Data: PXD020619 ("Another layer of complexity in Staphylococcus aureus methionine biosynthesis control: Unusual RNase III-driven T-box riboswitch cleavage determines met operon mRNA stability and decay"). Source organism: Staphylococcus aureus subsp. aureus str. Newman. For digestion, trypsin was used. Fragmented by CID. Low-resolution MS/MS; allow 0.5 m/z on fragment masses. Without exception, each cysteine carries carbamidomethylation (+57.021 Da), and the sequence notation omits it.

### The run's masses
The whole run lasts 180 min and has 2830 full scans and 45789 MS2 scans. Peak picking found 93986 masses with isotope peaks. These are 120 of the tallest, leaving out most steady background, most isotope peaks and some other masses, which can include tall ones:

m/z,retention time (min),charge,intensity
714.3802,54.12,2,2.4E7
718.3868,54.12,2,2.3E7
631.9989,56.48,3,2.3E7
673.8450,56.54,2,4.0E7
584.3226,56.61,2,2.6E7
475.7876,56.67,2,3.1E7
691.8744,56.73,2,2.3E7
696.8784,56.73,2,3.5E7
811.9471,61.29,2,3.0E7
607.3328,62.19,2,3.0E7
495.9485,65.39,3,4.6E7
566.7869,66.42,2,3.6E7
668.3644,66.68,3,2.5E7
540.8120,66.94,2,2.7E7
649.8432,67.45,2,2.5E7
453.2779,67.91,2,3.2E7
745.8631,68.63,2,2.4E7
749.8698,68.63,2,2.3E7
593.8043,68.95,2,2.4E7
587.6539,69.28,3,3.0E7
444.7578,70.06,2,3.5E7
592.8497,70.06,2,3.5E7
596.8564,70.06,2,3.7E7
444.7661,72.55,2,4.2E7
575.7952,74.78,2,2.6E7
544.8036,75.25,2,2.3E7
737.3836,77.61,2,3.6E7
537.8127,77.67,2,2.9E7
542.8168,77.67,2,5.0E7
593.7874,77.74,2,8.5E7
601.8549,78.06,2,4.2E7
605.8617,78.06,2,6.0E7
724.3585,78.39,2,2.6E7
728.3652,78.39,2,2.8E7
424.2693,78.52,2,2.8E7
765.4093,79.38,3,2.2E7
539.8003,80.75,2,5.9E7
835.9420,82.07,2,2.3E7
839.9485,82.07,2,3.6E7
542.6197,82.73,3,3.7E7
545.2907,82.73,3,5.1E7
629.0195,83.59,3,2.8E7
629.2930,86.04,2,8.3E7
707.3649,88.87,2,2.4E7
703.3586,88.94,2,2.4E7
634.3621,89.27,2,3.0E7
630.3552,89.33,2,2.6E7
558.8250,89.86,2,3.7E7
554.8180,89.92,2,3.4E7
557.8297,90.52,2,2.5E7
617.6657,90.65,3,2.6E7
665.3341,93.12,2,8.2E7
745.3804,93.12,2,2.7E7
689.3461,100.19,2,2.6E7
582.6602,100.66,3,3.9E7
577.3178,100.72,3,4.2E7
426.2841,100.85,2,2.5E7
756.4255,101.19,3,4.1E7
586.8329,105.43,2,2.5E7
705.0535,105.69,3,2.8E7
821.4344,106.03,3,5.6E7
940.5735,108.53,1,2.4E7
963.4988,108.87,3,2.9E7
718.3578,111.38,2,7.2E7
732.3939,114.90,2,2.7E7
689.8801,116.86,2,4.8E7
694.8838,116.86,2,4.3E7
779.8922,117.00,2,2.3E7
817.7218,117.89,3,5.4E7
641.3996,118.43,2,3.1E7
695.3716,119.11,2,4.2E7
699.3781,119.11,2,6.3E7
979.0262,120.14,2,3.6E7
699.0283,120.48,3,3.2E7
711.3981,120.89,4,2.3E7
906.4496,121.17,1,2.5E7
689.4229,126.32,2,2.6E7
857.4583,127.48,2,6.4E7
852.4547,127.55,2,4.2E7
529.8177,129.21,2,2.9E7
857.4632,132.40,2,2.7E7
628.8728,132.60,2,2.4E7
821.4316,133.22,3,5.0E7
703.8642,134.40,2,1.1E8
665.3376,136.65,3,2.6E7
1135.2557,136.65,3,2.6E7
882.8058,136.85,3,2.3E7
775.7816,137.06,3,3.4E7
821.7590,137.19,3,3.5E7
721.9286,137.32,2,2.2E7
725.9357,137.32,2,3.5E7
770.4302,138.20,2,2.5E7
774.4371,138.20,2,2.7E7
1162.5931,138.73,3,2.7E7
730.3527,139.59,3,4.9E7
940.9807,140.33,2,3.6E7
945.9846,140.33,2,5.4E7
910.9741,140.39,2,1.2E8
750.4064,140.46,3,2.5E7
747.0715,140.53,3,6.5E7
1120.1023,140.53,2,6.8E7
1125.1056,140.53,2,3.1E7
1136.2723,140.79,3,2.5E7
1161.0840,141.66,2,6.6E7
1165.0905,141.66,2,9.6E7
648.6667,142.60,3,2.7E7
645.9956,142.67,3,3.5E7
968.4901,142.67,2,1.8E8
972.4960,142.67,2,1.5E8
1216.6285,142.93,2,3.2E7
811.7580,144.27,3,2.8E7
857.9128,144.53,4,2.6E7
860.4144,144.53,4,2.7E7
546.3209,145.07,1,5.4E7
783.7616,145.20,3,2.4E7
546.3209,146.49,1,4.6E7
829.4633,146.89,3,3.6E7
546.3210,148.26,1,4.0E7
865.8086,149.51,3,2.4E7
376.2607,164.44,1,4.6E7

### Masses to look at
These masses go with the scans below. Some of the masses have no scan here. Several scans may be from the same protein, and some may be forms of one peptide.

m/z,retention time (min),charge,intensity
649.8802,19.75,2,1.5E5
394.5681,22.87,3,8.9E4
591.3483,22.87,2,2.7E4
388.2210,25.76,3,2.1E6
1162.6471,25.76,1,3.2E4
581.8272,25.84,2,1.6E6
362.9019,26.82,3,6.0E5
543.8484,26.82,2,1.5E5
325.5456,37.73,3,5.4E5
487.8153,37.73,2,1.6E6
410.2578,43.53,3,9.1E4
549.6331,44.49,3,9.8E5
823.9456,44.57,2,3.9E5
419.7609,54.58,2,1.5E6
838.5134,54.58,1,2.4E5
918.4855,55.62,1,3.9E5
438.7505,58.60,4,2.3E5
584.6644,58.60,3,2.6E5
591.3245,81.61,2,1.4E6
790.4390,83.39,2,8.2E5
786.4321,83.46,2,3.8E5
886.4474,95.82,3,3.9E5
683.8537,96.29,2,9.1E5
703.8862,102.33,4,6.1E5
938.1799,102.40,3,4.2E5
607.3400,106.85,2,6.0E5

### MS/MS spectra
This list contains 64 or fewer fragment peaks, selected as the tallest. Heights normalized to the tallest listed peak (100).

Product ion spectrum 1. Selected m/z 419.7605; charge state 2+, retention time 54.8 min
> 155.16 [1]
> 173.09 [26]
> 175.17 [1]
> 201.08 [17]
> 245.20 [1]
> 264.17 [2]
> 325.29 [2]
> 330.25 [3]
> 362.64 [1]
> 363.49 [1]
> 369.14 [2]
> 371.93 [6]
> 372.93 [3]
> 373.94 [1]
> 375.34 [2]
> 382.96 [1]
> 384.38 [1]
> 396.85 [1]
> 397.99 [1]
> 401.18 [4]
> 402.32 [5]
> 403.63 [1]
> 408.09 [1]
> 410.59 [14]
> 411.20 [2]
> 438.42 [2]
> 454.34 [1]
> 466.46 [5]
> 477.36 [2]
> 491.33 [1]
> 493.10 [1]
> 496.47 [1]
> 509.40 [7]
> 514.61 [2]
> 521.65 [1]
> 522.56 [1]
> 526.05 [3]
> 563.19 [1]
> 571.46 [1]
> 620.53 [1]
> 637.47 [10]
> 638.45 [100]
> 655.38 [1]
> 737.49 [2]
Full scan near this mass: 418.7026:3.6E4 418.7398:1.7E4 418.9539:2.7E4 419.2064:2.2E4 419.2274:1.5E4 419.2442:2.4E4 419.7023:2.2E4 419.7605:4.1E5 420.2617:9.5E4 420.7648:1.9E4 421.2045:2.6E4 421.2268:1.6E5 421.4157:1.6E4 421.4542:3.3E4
Suggested sequence: TVEALGLK[+8.0142]
Match confidence: high, 99%
Other possibilities: -
Peak annotations: y3 (325.29) | y5 (509.40) | y6 (638.45) | y7 (737.49) | b2 (201.08) | b3 (330.25) | b4 (401.18) | a2 (173.09) | prec-H2O++ (410.59)

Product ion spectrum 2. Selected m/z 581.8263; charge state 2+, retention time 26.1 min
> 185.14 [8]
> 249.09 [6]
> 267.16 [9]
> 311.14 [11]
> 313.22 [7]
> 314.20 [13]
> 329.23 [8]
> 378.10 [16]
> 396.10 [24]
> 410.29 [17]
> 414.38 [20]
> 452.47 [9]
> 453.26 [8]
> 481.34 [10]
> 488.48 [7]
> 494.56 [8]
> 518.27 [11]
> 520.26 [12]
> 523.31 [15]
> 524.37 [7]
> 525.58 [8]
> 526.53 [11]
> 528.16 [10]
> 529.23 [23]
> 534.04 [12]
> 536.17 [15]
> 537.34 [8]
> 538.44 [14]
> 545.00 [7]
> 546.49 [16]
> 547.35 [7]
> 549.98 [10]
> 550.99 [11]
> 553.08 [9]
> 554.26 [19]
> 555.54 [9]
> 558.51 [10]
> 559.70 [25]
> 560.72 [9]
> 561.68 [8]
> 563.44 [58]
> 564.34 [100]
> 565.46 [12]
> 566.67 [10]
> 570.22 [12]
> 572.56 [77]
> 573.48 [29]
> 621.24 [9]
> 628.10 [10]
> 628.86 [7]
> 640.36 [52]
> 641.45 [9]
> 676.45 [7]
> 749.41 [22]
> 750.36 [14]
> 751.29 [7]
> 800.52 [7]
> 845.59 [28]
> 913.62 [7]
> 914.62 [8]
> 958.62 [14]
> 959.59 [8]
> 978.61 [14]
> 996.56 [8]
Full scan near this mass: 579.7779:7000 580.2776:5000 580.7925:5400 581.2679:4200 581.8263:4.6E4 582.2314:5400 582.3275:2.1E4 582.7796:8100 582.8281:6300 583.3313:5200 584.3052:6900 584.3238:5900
Suggested sequence: SVIGR[+10.0083]PETQR[+10.0083]
Match confidence: high, 99%
Other possibilities: -
Peak annotations: y1 (185.14) | y2 (313.22) | y3 (414.38) | y5 (640.36) | y9++ (538.44) | b5 (523.31) | b7 (749.41) | b9 (978.61) | a4 (329.23) | prec-H2O++ (572.56) | b5 isotope (524.37) | y5 isotope (641.45) | b7 isotope (750.36)

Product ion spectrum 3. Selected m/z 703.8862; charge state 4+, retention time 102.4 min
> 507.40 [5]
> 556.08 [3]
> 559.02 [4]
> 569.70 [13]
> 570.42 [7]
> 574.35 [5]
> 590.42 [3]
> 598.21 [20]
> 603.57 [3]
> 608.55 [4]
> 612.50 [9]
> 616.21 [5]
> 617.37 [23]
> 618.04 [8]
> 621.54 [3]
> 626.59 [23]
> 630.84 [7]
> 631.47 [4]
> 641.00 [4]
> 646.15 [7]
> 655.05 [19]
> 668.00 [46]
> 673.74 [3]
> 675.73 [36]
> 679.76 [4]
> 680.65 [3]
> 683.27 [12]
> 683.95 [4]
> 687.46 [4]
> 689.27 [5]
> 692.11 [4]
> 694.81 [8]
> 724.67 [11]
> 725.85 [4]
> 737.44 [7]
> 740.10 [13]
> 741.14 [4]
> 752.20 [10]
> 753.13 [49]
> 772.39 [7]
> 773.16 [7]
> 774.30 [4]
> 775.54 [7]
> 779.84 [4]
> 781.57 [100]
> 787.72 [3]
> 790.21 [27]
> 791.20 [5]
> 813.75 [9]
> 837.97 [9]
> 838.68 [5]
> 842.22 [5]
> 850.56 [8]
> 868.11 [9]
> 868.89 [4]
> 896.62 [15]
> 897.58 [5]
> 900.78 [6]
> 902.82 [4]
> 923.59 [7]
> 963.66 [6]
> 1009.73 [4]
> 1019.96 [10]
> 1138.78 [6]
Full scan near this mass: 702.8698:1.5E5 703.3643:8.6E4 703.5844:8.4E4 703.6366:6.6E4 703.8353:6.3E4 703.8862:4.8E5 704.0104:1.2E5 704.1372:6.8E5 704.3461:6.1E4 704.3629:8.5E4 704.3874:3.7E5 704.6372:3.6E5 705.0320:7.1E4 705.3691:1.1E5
Suggested sequence: ALEHLGFGALELGGITPK[+8.0142]PQPGNPQPR[+10.0083]
Match confidence: high, 99%
Other possibilities: -
Peak annotations: y4 (507.40) | y7 (775.54) | y12++ (668.00) | y13++ (724.67) | y14++ (753.13) | y15++ (781.57) | y16++ (837.97) | b9 (896.62) | b11++ (569.70) | b12++ (626.59) | b13++ (655.05) | b14++ (683.27) | b15++ (740.10) | b20++ (1019.96) | y11++ or b12-H2O++ (617.37) | b9 isotope (897.58)

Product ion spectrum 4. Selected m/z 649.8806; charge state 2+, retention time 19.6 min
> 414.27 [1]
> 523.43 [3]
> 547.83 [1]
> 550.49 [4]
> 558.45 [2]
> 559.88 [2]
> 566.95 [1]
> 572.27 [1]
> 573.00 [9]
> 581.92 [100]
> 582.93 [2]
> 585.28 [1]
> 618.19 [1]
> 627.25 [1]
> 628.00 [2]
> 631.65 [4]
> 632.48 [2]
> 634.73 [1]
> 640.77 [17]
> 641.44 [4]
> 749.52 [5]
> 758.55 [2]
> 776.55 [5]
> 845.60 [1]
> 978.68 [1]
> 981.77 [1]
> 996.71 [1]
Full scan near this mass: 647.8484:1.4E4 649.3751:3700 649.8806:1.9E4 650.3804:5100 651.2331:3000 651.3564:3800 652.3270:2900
Against scan 2, the neutral mass is about 136.11 Da heavier. The peaks in common include that scan's b5 and b7. Shifted by that mass: that scan's y3 to 550.49 (y4 here), y5 to 776.55 (y6 here).
Suggested sequence: SVIGR[+10.0083]PETQR[+10.0083]K[+8.0142]
Match confidence: low, 55%
Other possibilities: -
Peak annotations: y4 (550.49) | y6 (776.55) | b5 (523.43) | b7 (749.52) | b10++ (573.00) | prec-H2O++ (640.77)

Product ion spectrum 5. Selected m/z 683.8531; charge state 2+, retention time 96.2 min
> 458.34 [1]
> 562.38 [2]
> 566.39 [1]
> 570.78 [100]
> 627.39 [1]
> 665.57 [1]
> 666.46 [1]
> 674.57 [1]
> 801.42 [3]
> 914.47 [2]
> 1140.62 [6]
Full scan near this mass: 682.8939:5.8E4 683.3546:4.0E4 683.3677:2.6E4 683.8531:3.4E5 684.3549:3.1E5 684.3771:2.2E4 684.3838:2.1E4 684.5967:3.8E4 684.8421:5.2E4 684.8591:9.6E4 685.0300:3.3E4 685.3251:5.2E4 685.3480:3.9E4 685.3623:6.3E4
Suggested sequence: LLPELNNDWSR[+10.0083]
Match confidence: high, 99%
Other possibilities: -
Peak annotations: y3 (458.34) | y6 (801.42) | y9 (1140.62) | y9++ (570.78) | b5 (566.39)

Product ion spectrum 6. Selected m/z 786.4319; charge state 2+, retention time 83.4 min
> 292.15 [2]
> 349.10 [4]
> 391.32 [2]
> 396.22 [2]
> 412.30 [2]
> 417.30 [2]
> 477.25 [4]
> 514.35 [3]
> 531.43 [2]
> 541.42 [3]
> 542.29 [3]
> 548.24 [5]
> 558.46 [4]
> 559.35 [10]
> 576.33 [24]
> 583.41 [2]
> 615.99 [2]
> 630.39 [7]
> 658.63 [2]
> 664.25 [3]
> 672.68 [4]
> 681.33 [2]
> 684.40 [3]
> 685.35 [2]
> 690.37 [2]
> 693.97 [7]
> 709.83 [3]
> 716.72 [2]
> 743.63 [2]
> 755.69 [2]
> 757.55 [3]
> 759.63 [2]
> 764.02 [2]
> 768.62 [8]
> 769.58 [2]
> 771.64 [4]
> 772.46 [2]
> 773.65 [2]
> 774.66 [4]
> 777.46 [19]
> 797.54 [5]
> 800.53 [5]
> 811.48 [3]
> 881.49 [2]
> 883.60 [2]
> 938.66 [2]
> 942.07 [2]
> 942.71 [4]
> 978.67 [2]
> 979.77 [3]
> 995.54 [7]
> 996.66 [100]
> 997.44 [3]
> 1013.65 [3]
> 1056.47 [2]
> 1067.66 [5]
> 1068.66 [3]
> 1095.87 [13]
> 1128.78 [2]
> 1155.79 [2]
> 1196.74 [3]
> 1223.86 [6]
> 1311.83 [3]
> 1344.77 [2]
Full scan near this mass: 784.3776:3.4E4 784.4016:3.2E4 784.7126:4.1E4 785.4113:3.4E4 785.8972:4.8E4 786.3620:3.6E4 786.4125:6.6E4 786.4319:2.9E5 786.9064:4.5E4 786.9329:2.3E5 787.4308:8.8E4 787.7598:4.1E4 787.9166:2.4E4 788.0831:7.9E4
Suggested sequence: NAYQVPVGINVGVNK
Match confidence: high, 99%
Other possibilities: -
Peak annotations: y4 (417.30) | y6 (630.39) | y7 (743.63) | y8 (800.53) | y10 (996.66) | y11 (1095.87) | y12 (1223.86) | y13++ (693.97) | b3 (349.10) | b4 (477.25) | b5 (576.33) | b7 (772.46) | b9 (942.71) | b11 (1155.79) | b13 (1311.83) | y10-H2O (978.67) | b5-H2O (558.46) | b5-NH3 (559.35) | b8-H2O (811.48) | prec-H2O++ (777.46)

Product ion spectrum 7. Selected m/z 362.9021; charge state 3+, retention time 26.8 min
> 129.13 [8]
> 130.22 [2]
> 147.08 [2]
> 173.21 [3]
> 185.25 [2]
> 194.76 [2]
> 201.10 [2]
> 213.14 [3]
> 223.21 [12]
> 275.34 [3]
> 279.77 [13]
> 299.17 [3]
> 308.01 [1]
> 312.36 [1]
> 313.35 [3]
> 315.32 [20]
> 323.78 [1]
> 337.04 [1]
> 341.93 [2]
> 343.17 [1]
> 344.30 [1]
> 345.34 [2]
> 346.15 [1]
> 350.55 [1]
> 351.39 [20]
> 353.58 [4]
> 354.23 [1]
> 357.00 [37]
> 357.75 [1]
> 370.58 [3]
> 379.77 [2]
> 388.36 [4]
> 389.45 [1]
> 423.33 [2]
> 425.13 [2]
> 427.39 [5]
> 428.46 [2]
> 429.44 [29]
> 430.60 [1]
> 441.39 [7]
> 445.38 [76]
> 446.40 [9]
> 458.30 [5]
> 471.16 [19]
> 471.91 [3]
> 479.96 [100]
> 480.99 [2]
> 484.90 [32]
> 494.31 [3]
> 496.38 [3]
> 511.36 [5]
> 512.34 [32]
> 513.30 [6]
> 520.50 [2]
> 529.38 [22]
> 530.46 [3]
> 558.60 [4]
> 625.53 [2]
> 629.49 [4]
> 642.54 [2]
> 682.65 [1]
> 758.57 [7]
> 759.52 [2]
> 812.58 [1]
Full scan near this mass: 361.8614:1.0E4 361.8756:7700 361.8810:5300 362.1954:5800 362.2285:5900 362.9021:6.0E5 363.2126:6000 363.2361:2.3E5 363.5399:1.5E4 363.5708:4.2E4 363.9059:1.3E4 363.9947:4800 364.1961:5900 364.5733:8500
Suggested sequence: KTVEALGLKK
Match confidence: high, 99%
Other possibilities: -
Peak annotations: y1 (147.08) | y2 (275.34) | y3 (388.36) | y4 (445.38) | y4++ (223.21) | y5 (558.60) | y5++ (279.77) | y6 (629.49) | y6++ (315.32) | y7 (758.57) | y7++ (379.77) | y8++ (429.44) | y9++ (479.96) | b4 (458.30) | b5 (529.38) | b8 (812.58) | y1-H2O (129.13) | y4-H2O (427.39) | b2-NH3 (213.14) | b4-NH3 (441.39) | b5-H2O (511.36) | b9++ or y9-H2O++ (471.16) | prec-H2O+++ (357.00) | y3 isotope (389.45) | y4-H2O isotope (428.46) | y4 isotope (446.40) | b5 isotope (530.46) | y7 isotope (759.52)

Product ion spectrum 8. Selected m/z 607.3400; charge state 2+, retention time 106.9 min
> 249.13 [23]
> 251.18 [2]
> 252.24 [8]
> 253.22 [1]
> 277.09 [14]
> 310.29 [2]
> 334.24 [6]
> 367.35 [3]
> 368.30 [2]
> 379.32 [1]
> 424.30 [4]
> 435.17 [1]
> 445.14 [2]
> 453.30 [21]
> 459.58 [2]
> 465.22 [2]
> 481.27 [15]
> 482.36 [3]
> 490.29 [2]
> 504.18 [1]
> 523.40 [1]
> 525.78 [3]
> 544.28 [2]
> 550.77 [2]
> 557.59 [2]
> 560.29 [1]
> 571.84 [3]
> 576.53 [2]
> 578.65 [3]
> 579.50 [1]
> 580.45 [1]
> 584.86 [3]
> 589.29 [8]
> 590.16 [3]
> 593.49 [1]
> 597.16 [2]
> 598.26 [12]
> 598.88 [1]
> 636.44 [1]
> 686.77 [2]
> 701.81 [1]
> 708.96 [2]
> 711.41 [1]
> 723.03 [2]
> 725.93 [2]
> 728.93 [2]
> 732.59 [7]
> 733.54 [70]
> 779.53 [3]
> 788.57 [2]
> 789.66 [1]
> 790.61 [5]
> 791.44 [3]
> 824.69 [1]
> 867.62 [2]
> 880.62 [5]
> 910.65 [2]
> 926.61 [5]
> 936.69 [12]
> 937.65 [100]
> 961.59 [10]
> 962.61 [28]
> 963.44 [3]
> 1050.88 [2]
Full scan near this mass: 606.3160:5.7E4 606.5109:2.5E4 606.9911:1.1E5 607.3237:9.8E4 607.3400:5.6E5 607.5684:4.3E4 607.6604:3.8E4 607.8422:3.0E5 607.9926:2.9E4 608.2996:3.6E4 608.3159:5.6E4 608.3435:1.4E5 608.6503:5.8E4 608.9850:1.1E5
Suggested sequence: YIGFPLVGDPK[+8.0142]
Match confidence: high, 99%
Other possibilities: -
Peak annotations: y2 (252.24) | y3 (367.35) | y4 (424.30) | y7 (733.54) | y8 (880.62) | y9 (937.65) | b2 (277.09) | b3 (334.24) | b4 (481.27) | b7 (790.61) | b9 (962.61) | a2 (249.13) | a4 (453.30) | prec-H2O++ (598.26) | b4 isotope (482.36) | b9 isotope (963.44)

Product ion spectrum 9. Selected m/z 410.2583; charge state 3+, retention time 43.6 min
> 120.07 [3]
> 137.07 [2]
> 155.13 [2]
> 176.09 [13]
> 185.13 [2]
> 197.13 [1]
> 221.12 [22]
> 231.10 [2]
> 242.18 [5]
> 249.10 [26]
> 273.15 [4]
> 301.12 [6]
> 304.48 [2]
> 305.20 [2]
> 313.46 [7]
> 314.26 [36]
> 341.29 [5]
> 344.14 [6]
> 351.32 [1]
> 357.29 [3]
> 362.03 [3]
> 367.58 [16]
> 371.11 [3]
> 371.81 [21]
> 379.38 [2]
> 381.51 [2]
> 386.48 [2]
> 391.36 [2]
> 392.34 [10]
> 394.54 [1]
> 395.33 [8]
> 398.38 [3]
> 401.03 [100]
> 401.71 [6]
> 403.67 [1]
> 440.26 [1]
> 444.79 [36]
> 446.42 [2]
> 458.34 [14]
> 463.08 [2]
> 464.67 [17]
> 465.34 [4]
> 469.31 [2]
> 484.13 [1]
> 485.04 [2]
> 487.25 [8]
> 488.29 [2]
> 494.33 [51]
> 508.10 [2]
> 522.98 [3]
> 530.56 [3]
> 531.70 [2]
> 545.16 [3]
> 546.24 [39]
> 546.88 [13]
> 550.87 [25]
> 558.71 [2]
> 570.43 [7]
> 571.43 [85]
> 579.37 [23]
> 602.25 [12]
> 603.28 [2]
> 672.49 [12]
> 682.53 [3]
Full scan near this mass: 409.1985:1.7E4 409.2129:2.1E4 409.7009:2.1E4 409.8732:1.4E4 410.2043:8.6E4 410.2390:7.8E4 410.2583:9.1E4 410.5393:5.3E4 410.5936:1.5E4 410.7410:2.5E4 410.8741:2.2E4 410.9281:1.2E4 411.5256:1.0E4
Suggested sequence: AGLVVANDK[+8.0142]VVK[+8.0142]
Match confidence: high, 99%
Other possibilities: -
Peak annotations: y7++ (395.33) | y8++ (444.79) | y9++ (494.33) | y10++ (550.87) | y10+++ (367.58) | y11++ (579.37) | b3 (242.18) | b4 (341.29) | y1-H2O (137.07)

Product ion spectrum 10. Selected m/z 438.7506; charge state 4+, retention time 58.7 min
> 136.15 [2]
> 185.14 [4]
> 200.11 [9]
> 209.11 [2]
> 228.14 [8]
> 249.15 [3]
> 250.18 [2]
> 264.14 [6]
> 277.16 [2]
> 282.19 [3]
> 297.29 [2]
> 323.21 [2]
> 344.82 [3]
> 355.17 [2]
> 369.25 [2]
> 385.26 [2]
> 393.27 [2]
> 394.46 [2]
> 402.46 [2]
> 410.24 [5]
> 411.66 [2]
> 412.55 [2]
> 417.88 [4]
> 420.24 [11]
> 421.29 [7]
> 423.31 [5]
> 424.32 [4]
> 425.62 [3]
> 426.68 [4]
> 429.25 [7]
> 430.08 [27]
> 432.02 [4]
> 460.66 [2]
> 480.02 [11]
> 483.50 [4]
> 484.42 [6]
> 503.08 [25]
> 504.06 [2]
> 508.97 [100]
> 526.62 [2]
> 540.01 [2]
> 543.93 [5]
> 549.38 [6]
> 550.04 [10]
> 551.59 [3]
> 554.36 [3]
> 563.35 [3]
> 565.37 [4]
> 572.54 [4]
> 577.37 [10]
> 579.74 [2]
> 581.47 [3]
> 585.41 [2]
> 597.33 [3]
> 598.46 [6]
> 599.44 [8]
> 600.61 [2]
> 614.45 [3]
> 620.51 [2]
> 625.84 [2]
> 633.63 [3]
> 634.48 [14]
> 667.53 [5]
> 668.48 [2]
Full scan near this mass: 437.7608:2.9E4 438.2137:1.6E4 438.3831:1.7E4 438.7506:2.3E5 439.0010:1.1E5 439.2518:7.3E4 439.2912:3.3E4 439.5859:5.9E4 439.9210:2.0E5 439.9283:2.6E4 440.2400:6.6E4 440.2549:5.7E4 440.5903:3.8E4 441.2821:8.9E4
Suggested sequence: NLSGINGEIR[+10.0083]PGIVHR[+10.0083]
Match confidence: high, 99%
Other possibilities: -
Peak annotations: y1 (185.14) | y10++ (577.37) | y11++ (634.48) | y13+++ (480.02) | y14+++ (508.97) | b2 (228.14) | b6 (599.44) | y14-H2O+++ (503.08) | a2 (200.11) | b6 isotope (600.61)

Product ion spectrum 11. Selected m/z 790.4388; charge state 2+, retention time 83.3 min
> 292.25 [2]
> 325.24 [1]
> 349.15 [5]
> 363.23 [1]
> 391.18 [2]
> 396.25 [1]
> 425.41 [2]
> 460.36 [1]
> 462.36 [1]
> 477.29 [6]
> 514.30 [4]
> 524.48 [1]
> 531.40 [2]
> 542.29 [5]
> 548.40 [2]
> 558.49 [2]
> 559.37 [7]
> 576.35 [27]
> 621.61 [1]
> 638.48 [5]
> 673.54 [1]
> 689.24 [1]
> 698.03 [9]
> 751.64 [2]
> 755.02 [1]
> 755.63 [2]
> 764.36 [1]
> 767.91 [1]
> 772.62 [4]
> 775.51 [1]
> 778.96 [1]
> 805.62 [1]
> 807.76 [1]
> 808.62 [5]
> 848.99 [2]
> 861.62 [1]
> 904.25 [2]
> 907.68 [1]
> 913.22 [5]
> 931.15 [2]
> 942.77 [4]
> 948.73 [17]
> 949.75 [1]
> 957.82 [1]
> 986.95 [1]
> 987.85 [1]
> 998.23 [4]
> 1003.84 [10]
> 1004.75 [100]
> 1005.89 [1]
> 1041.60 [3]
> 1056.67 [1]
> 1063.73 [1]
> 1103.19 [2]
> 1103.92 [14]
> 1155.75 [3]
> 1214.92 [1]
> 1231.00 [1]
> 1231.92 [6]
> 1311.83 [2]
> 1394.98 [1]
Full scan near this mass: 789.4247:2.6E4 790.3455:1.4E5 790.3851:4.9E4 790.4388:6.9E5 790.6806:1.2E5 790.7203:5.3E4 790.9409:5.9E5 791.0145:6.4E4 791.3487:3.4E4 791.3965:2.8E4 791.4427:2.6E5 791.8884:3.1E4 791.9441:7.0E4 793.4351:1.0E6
Against scan 6, the neutral mass is about 8.01 Da heavier. The peaks in common include scan 6's b3, b4, b5, b7, b9 and b11. Moved by the same mass: scan 6's y6 to 638.48, y8 to 808.62, y10 to 1004.75, y11 to 1103.92, y12 to 1231.92.
Suggested sequence: NAYQVPVGINVGVNK[+8.0142]
Match confidence: high, 99%
Other possibilities: -
Peak annotations: y6 (638.48) | y8 (808.62) | y10 (1004.75) | y11 (1103.92) | y12 (1231.92) | y13++ (698.03) | b3 (349.15) | b4 (477.29) | b5 (576.35) | b7 (772.62) | b9 (942.77) | b11 (1155.75) | b5-NH3 (559.37) | a5 (548.40) | y10 isotope (1005.89)

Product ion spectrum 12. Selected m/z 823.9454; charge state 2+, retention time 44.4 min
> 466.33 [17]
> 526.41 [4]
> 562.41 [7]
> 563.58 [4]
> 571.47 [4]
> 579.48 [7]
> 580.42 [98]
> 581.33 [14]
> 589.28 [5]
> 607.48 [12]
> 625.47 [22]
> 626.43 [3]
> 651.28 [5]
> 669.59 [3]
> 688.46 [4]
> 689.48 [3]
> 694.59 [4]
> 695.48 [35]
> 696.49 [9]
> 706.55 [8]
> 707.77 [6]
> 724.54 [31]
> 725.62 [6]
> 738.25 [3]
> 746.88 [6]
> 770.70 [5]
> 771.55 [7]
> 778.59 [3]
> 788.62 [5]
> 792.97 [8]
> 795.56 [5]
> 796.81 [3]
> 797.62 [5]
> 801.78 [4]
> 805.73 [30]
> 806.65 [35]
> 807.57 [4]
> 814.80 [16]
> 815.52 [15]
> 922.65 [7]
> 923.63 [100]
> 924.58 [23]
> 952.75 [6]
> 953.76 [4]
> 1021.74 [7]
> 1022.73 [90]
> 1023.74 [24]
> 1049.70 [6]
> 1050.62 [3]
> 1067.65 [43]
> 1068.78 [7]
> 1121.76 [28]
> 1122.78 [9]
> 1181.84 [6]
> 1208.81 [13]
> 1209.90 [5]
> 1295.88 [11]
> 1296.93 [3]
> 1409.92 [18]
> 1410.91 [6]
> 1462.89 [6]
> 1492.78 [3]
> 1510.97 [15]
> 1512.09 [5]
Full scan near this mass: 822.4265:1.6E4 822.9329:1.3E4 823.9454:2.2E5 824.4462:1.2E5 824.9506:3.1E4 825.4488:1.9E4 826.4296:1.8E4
Suggested sequence: K[+8.0142]TNSSVVVEDNPAIR[+10.0083]
Match confidence: high, 99%
Other possibilities: -
Peak annotations: y4 (466.33) | y5 (580.42) | y6 (695.48) | y8 (923.63) | y9 (1022.73) | y10 (1121.76) | y11 (1208.81) | y12 (1295.88) | y13 (1409.92) | y14 (1510.97) | b5 (526.41) | b6 (625.47) | b7 (724.54) | b9 (952.75) | b10 (1067.65) | b11 (1181.84) | b14 (1462.89) | y5-H2O (562.41) | b6-H2O (607.48) | b7-H2O (706.55) | b8-H2O (805.73) | b10-H2O (1049.70) | a8 (795.56) | y5 isotope (581.33) | b6 isotope (626.43) | y6 isotope (696.49) | b7 isotope (725.62) | y8 isotope (924.58) | b9 isotope (953.76) | y9 isotope (1023.74) | b10 isotope (1068.78) | y10 isotope (1122.78) | y11 isotope (1209.90) | y12 isotope (1296.93) | y13 isotope (1410.91) | y14 isotope (1512.09)

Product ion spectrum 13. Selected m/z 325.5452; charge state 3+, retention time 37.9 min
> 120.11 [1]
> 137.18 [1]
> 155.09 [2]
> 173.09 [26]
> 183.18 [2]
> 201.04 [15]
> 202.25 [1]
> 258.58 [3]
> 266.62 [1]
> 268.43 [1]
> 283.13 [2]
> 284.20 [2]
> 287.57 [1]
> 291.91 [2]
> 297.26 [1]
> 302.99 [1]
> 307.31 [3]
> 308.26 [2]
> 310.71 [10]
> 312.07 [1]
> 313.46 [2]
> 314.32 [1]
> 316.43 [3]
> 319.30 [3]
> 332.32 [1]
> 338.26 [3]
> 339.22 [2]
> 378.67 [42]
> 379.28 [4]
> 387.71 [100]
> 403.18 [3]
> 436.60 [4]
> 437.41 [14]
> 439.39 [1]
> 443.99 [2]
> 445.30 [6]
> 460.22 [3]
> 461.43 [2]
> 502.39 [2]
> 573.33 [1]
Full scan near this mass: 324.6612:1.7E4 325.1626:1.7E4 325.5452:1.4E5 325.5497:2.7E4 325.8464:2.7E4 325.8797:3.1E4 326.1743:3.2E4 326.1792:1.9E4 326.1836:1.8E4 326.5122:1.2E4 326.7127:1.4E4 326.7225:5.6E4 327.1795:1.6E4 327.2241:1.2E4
Suggested sequence: TVEALGLK[+8.0142]K[+8.0142]
Match confidence: fairly high, 95%
Other possibilities: -
Peak annotations: y7++ (387.71) | y8++ (437.41) | y7-H2O++ (378.67) | b2-H2O (183.18) | a2 (173.09) | b2 or b4++ (201.04)

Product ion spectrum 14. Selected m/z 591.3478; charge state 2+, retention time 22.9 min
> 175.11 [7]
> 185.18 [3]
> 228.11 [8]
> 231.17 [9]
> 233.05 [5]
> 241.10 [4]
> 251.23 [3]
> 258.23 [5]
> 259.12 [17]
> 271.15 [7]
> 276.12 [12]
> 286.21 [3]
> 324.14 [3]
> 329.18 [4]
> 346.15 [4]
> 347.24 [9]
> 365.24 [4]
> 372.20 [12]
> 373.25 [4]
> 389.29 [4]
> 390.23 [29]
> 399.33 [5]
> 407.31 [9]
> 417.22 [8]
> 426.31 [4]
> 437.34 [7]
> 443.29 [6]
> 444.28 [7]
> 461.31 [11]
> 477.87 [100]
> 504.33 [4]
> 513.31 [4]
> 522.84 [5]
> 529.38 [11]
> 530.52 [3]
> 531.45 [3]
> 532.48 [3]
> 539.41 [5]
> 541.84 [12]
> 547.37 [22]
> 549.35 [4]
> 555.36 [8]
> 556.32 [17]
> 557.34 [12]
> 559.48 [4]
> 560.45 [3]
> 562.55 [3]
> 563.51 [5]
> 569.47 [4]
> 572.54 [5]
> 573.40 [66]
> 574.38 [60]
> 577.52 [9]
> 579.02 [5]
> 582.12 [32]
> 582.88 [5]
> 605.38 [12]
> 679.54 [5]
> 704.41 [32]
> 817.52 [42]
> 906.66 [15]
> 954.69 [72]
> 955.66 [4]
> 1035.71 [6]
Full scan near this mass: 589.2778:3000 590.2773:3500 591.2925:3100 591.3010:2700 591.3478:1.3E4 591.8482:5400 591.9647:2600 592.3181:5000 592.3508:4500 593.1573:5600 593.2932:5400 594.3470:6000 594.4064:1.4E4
Suggested sequence: VKHLVTVEEK
Match confidence: high, 99%
Other possibilities: -
Peak annotations: y2 (276.12) | y4 (504.33) | y5 (605.38) | y6 (704.41) | y7 (817.52) | y8 (954.69) | y8++ (477.87) | y9++ (541.84) | b2 (228.11) | b3 (365.24) | b5 (577.52) | b8 (906.66) | b9 (1035.71) | y2-H2O (258.23) | y2-NH3 (259.12) | b3-H2O (347.24) | b4-NH3 (461.31) | b5-H2O (559.48) | prec-H2O++ (582.12) | y8 isotope (955.66)

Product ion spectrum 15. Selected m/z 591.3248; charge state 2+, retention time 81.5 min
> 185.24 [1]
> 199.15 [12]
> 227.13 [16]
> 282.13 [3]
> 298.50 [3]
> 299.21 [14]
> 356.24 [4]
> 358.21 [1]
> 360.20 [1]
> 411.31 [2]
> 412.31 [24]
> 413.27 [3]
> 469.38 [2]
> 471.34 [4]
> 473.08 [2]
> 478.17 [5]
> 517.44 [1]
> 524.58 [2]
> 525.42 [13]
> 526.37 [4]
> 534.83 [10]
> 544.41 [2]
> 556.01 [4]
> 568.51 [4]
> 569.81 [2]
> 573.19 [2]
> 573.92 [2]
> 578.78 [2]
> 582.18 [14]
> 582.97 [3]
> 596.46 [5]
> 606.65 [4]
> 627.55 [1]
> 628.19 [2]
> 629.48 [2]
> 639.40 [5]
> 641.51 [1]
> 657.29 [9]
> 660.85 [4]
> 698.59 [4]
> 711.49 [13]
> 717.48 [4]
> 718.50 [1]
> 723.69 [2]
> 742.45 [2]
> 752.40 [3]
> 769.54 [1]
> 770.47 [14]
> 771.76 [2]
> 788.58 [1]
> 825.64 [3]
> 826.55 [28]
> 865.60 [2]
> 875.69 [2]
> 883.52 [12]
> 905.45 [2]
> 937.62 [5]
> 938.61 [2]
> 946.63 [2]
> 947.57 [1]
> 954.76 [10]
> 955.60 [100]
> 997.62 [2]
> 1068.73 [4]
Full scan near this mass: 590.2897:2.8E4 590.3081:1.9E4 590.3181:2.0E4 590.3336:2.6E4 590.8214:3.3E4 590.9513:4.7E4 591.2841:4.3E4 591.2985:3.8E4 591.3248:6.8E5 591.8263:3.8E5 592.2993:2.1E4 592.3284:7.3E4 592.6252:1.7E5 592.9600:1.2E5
Suggested sequence: LLEDDALINR[+10.0083]
Match confidence: high, 99%
Other possibilities: -
Peak annotations: y1 (185.24) | y2 (299.21) | y3 (412.31) | y4 (525.42) | y5 (596.46) | y6 (711.49) | y7 (826.55) | y8 (955.60) | y9 (1068.73) | y9++ (534.83) | b2 (227.13) | b4 (471.34) | b6 (657.29) | b7 (770.47) | b8 (883.52) | b9 (997.62) | y2-NH3 (282.13) | y8-H2O (937.62) | b6-H2O (639.40) | b7-H2O (752.40) | a2 (199.15) | prec-H2O++ (582.18) | y3 isotope (413.27) | y4 isotope (526.37)

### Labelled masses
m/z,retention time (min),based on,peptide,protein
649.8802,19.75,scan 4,SVIGR[+10.0083]PETQR[+10.0083]K[+8.0142] (uncertain),"rpmD, if the peptide is right"
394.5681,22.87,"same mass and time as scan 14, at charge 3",VKHLVTVEEK,rpmD
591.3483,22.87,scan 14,VKHLVTVEEK,rpmD
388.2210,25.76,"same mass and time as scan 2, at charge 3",SVIGR[+10.0083]PETQR[+10.0083],rpmD
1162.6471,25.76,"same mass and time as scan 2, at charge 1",SVIGR[+10.0083]PETQR[+10.0083],rpmD
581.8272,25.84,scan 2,SVIGR[+10.0083]PETQR[+10.0083],rpmD
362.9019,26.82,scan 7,KTVEALGLKK,rpmD
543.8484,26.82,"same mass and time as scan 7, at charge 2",KTVEALGLKK,rpmD
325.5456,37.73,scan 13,TVEALGLK[+8.0142]K[+8.0142],rpmD
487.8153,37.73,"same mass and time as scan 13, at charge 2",TVEALGLK[+8.0142]K[+8.0142],rpmD
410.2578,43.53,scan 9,AGLVVANDK[+8.0142]VVK[+8.0142],Pseudouridine synthase (A0A0H3K874)
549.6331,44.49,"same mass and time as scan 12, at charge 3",K[+8.0142]TNSSVVVEDNPAIR[+10.0083],rpmD
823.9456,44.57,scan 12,K[+8.0142]TNSSVVVEDNPAIR[+10.0083],rpmD
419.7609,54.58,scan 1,TVEALGLK[+8.0142],rpmD
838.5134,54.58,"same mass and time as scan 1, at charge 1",TVEALGLK[+8.0142],rpmD
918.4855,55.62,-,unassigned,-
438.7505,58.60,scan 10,NLSGINGEIR[+10.0083]PGIVHR[+10.0083],Pseudouridine synthase (A0A0H3K874)
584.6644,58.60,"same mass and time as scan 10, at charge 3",NLSGINGEIR[+10.0083]PGIVHR[+10.0083],Pseudouridine synthase (A0A0H3K874)
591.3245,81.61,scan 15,LLEDDALINR[+10.0083],pyrD
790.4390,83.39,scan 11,NAYQVPVGINVGVNK[+8.0142],pyrD
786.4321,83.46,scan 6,NAYQVPVGINVGVNK,pyrD
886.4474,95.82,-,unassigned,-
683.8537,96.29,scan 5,LLPELNNDWSR[+10.0083],Pseudouridine synthase (A0A0H3K874)
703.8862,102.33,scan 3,ALEHLGFGALELGGITPK[+8.0142]PQPGNPQPR[+10.0083],pyrD
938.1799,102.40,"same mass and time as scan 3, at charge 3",ALEHLGFGALELGGITPK[+8.0142]PQPGNPQPR[+10.0083],pyrD
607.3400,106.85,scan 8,YIGFPLVGDPK[+8.0142],Pseudouridine synthase (A0A0H3K874)

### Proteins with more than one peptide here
- Scans 1, 2, 7, 12, 13 and 14: 6 peptides of Large ribosomal subunit protein uL30 (rpmD, A6QJ74). These scans cover residues 11-44 and 50-59 of its 59 residues. Scan 4 may belong here too.
- Scans 3, 6, 11 and 15: 3 peptides of Dihydroorotate dehydrogenase (quinone) (pyrD, A0A0H3KAP8). These scans cover residues 77-103, 107-116 and 134-148 of its 354 residues.
- Scans 5, 8, 9 and 10: 4 peptides of Pseudouridine synthase (NWMN_1108, A0A0H3K874). These scans cover residues 21-31, 40-51, 122-137 and 243-253 of its 305 residues.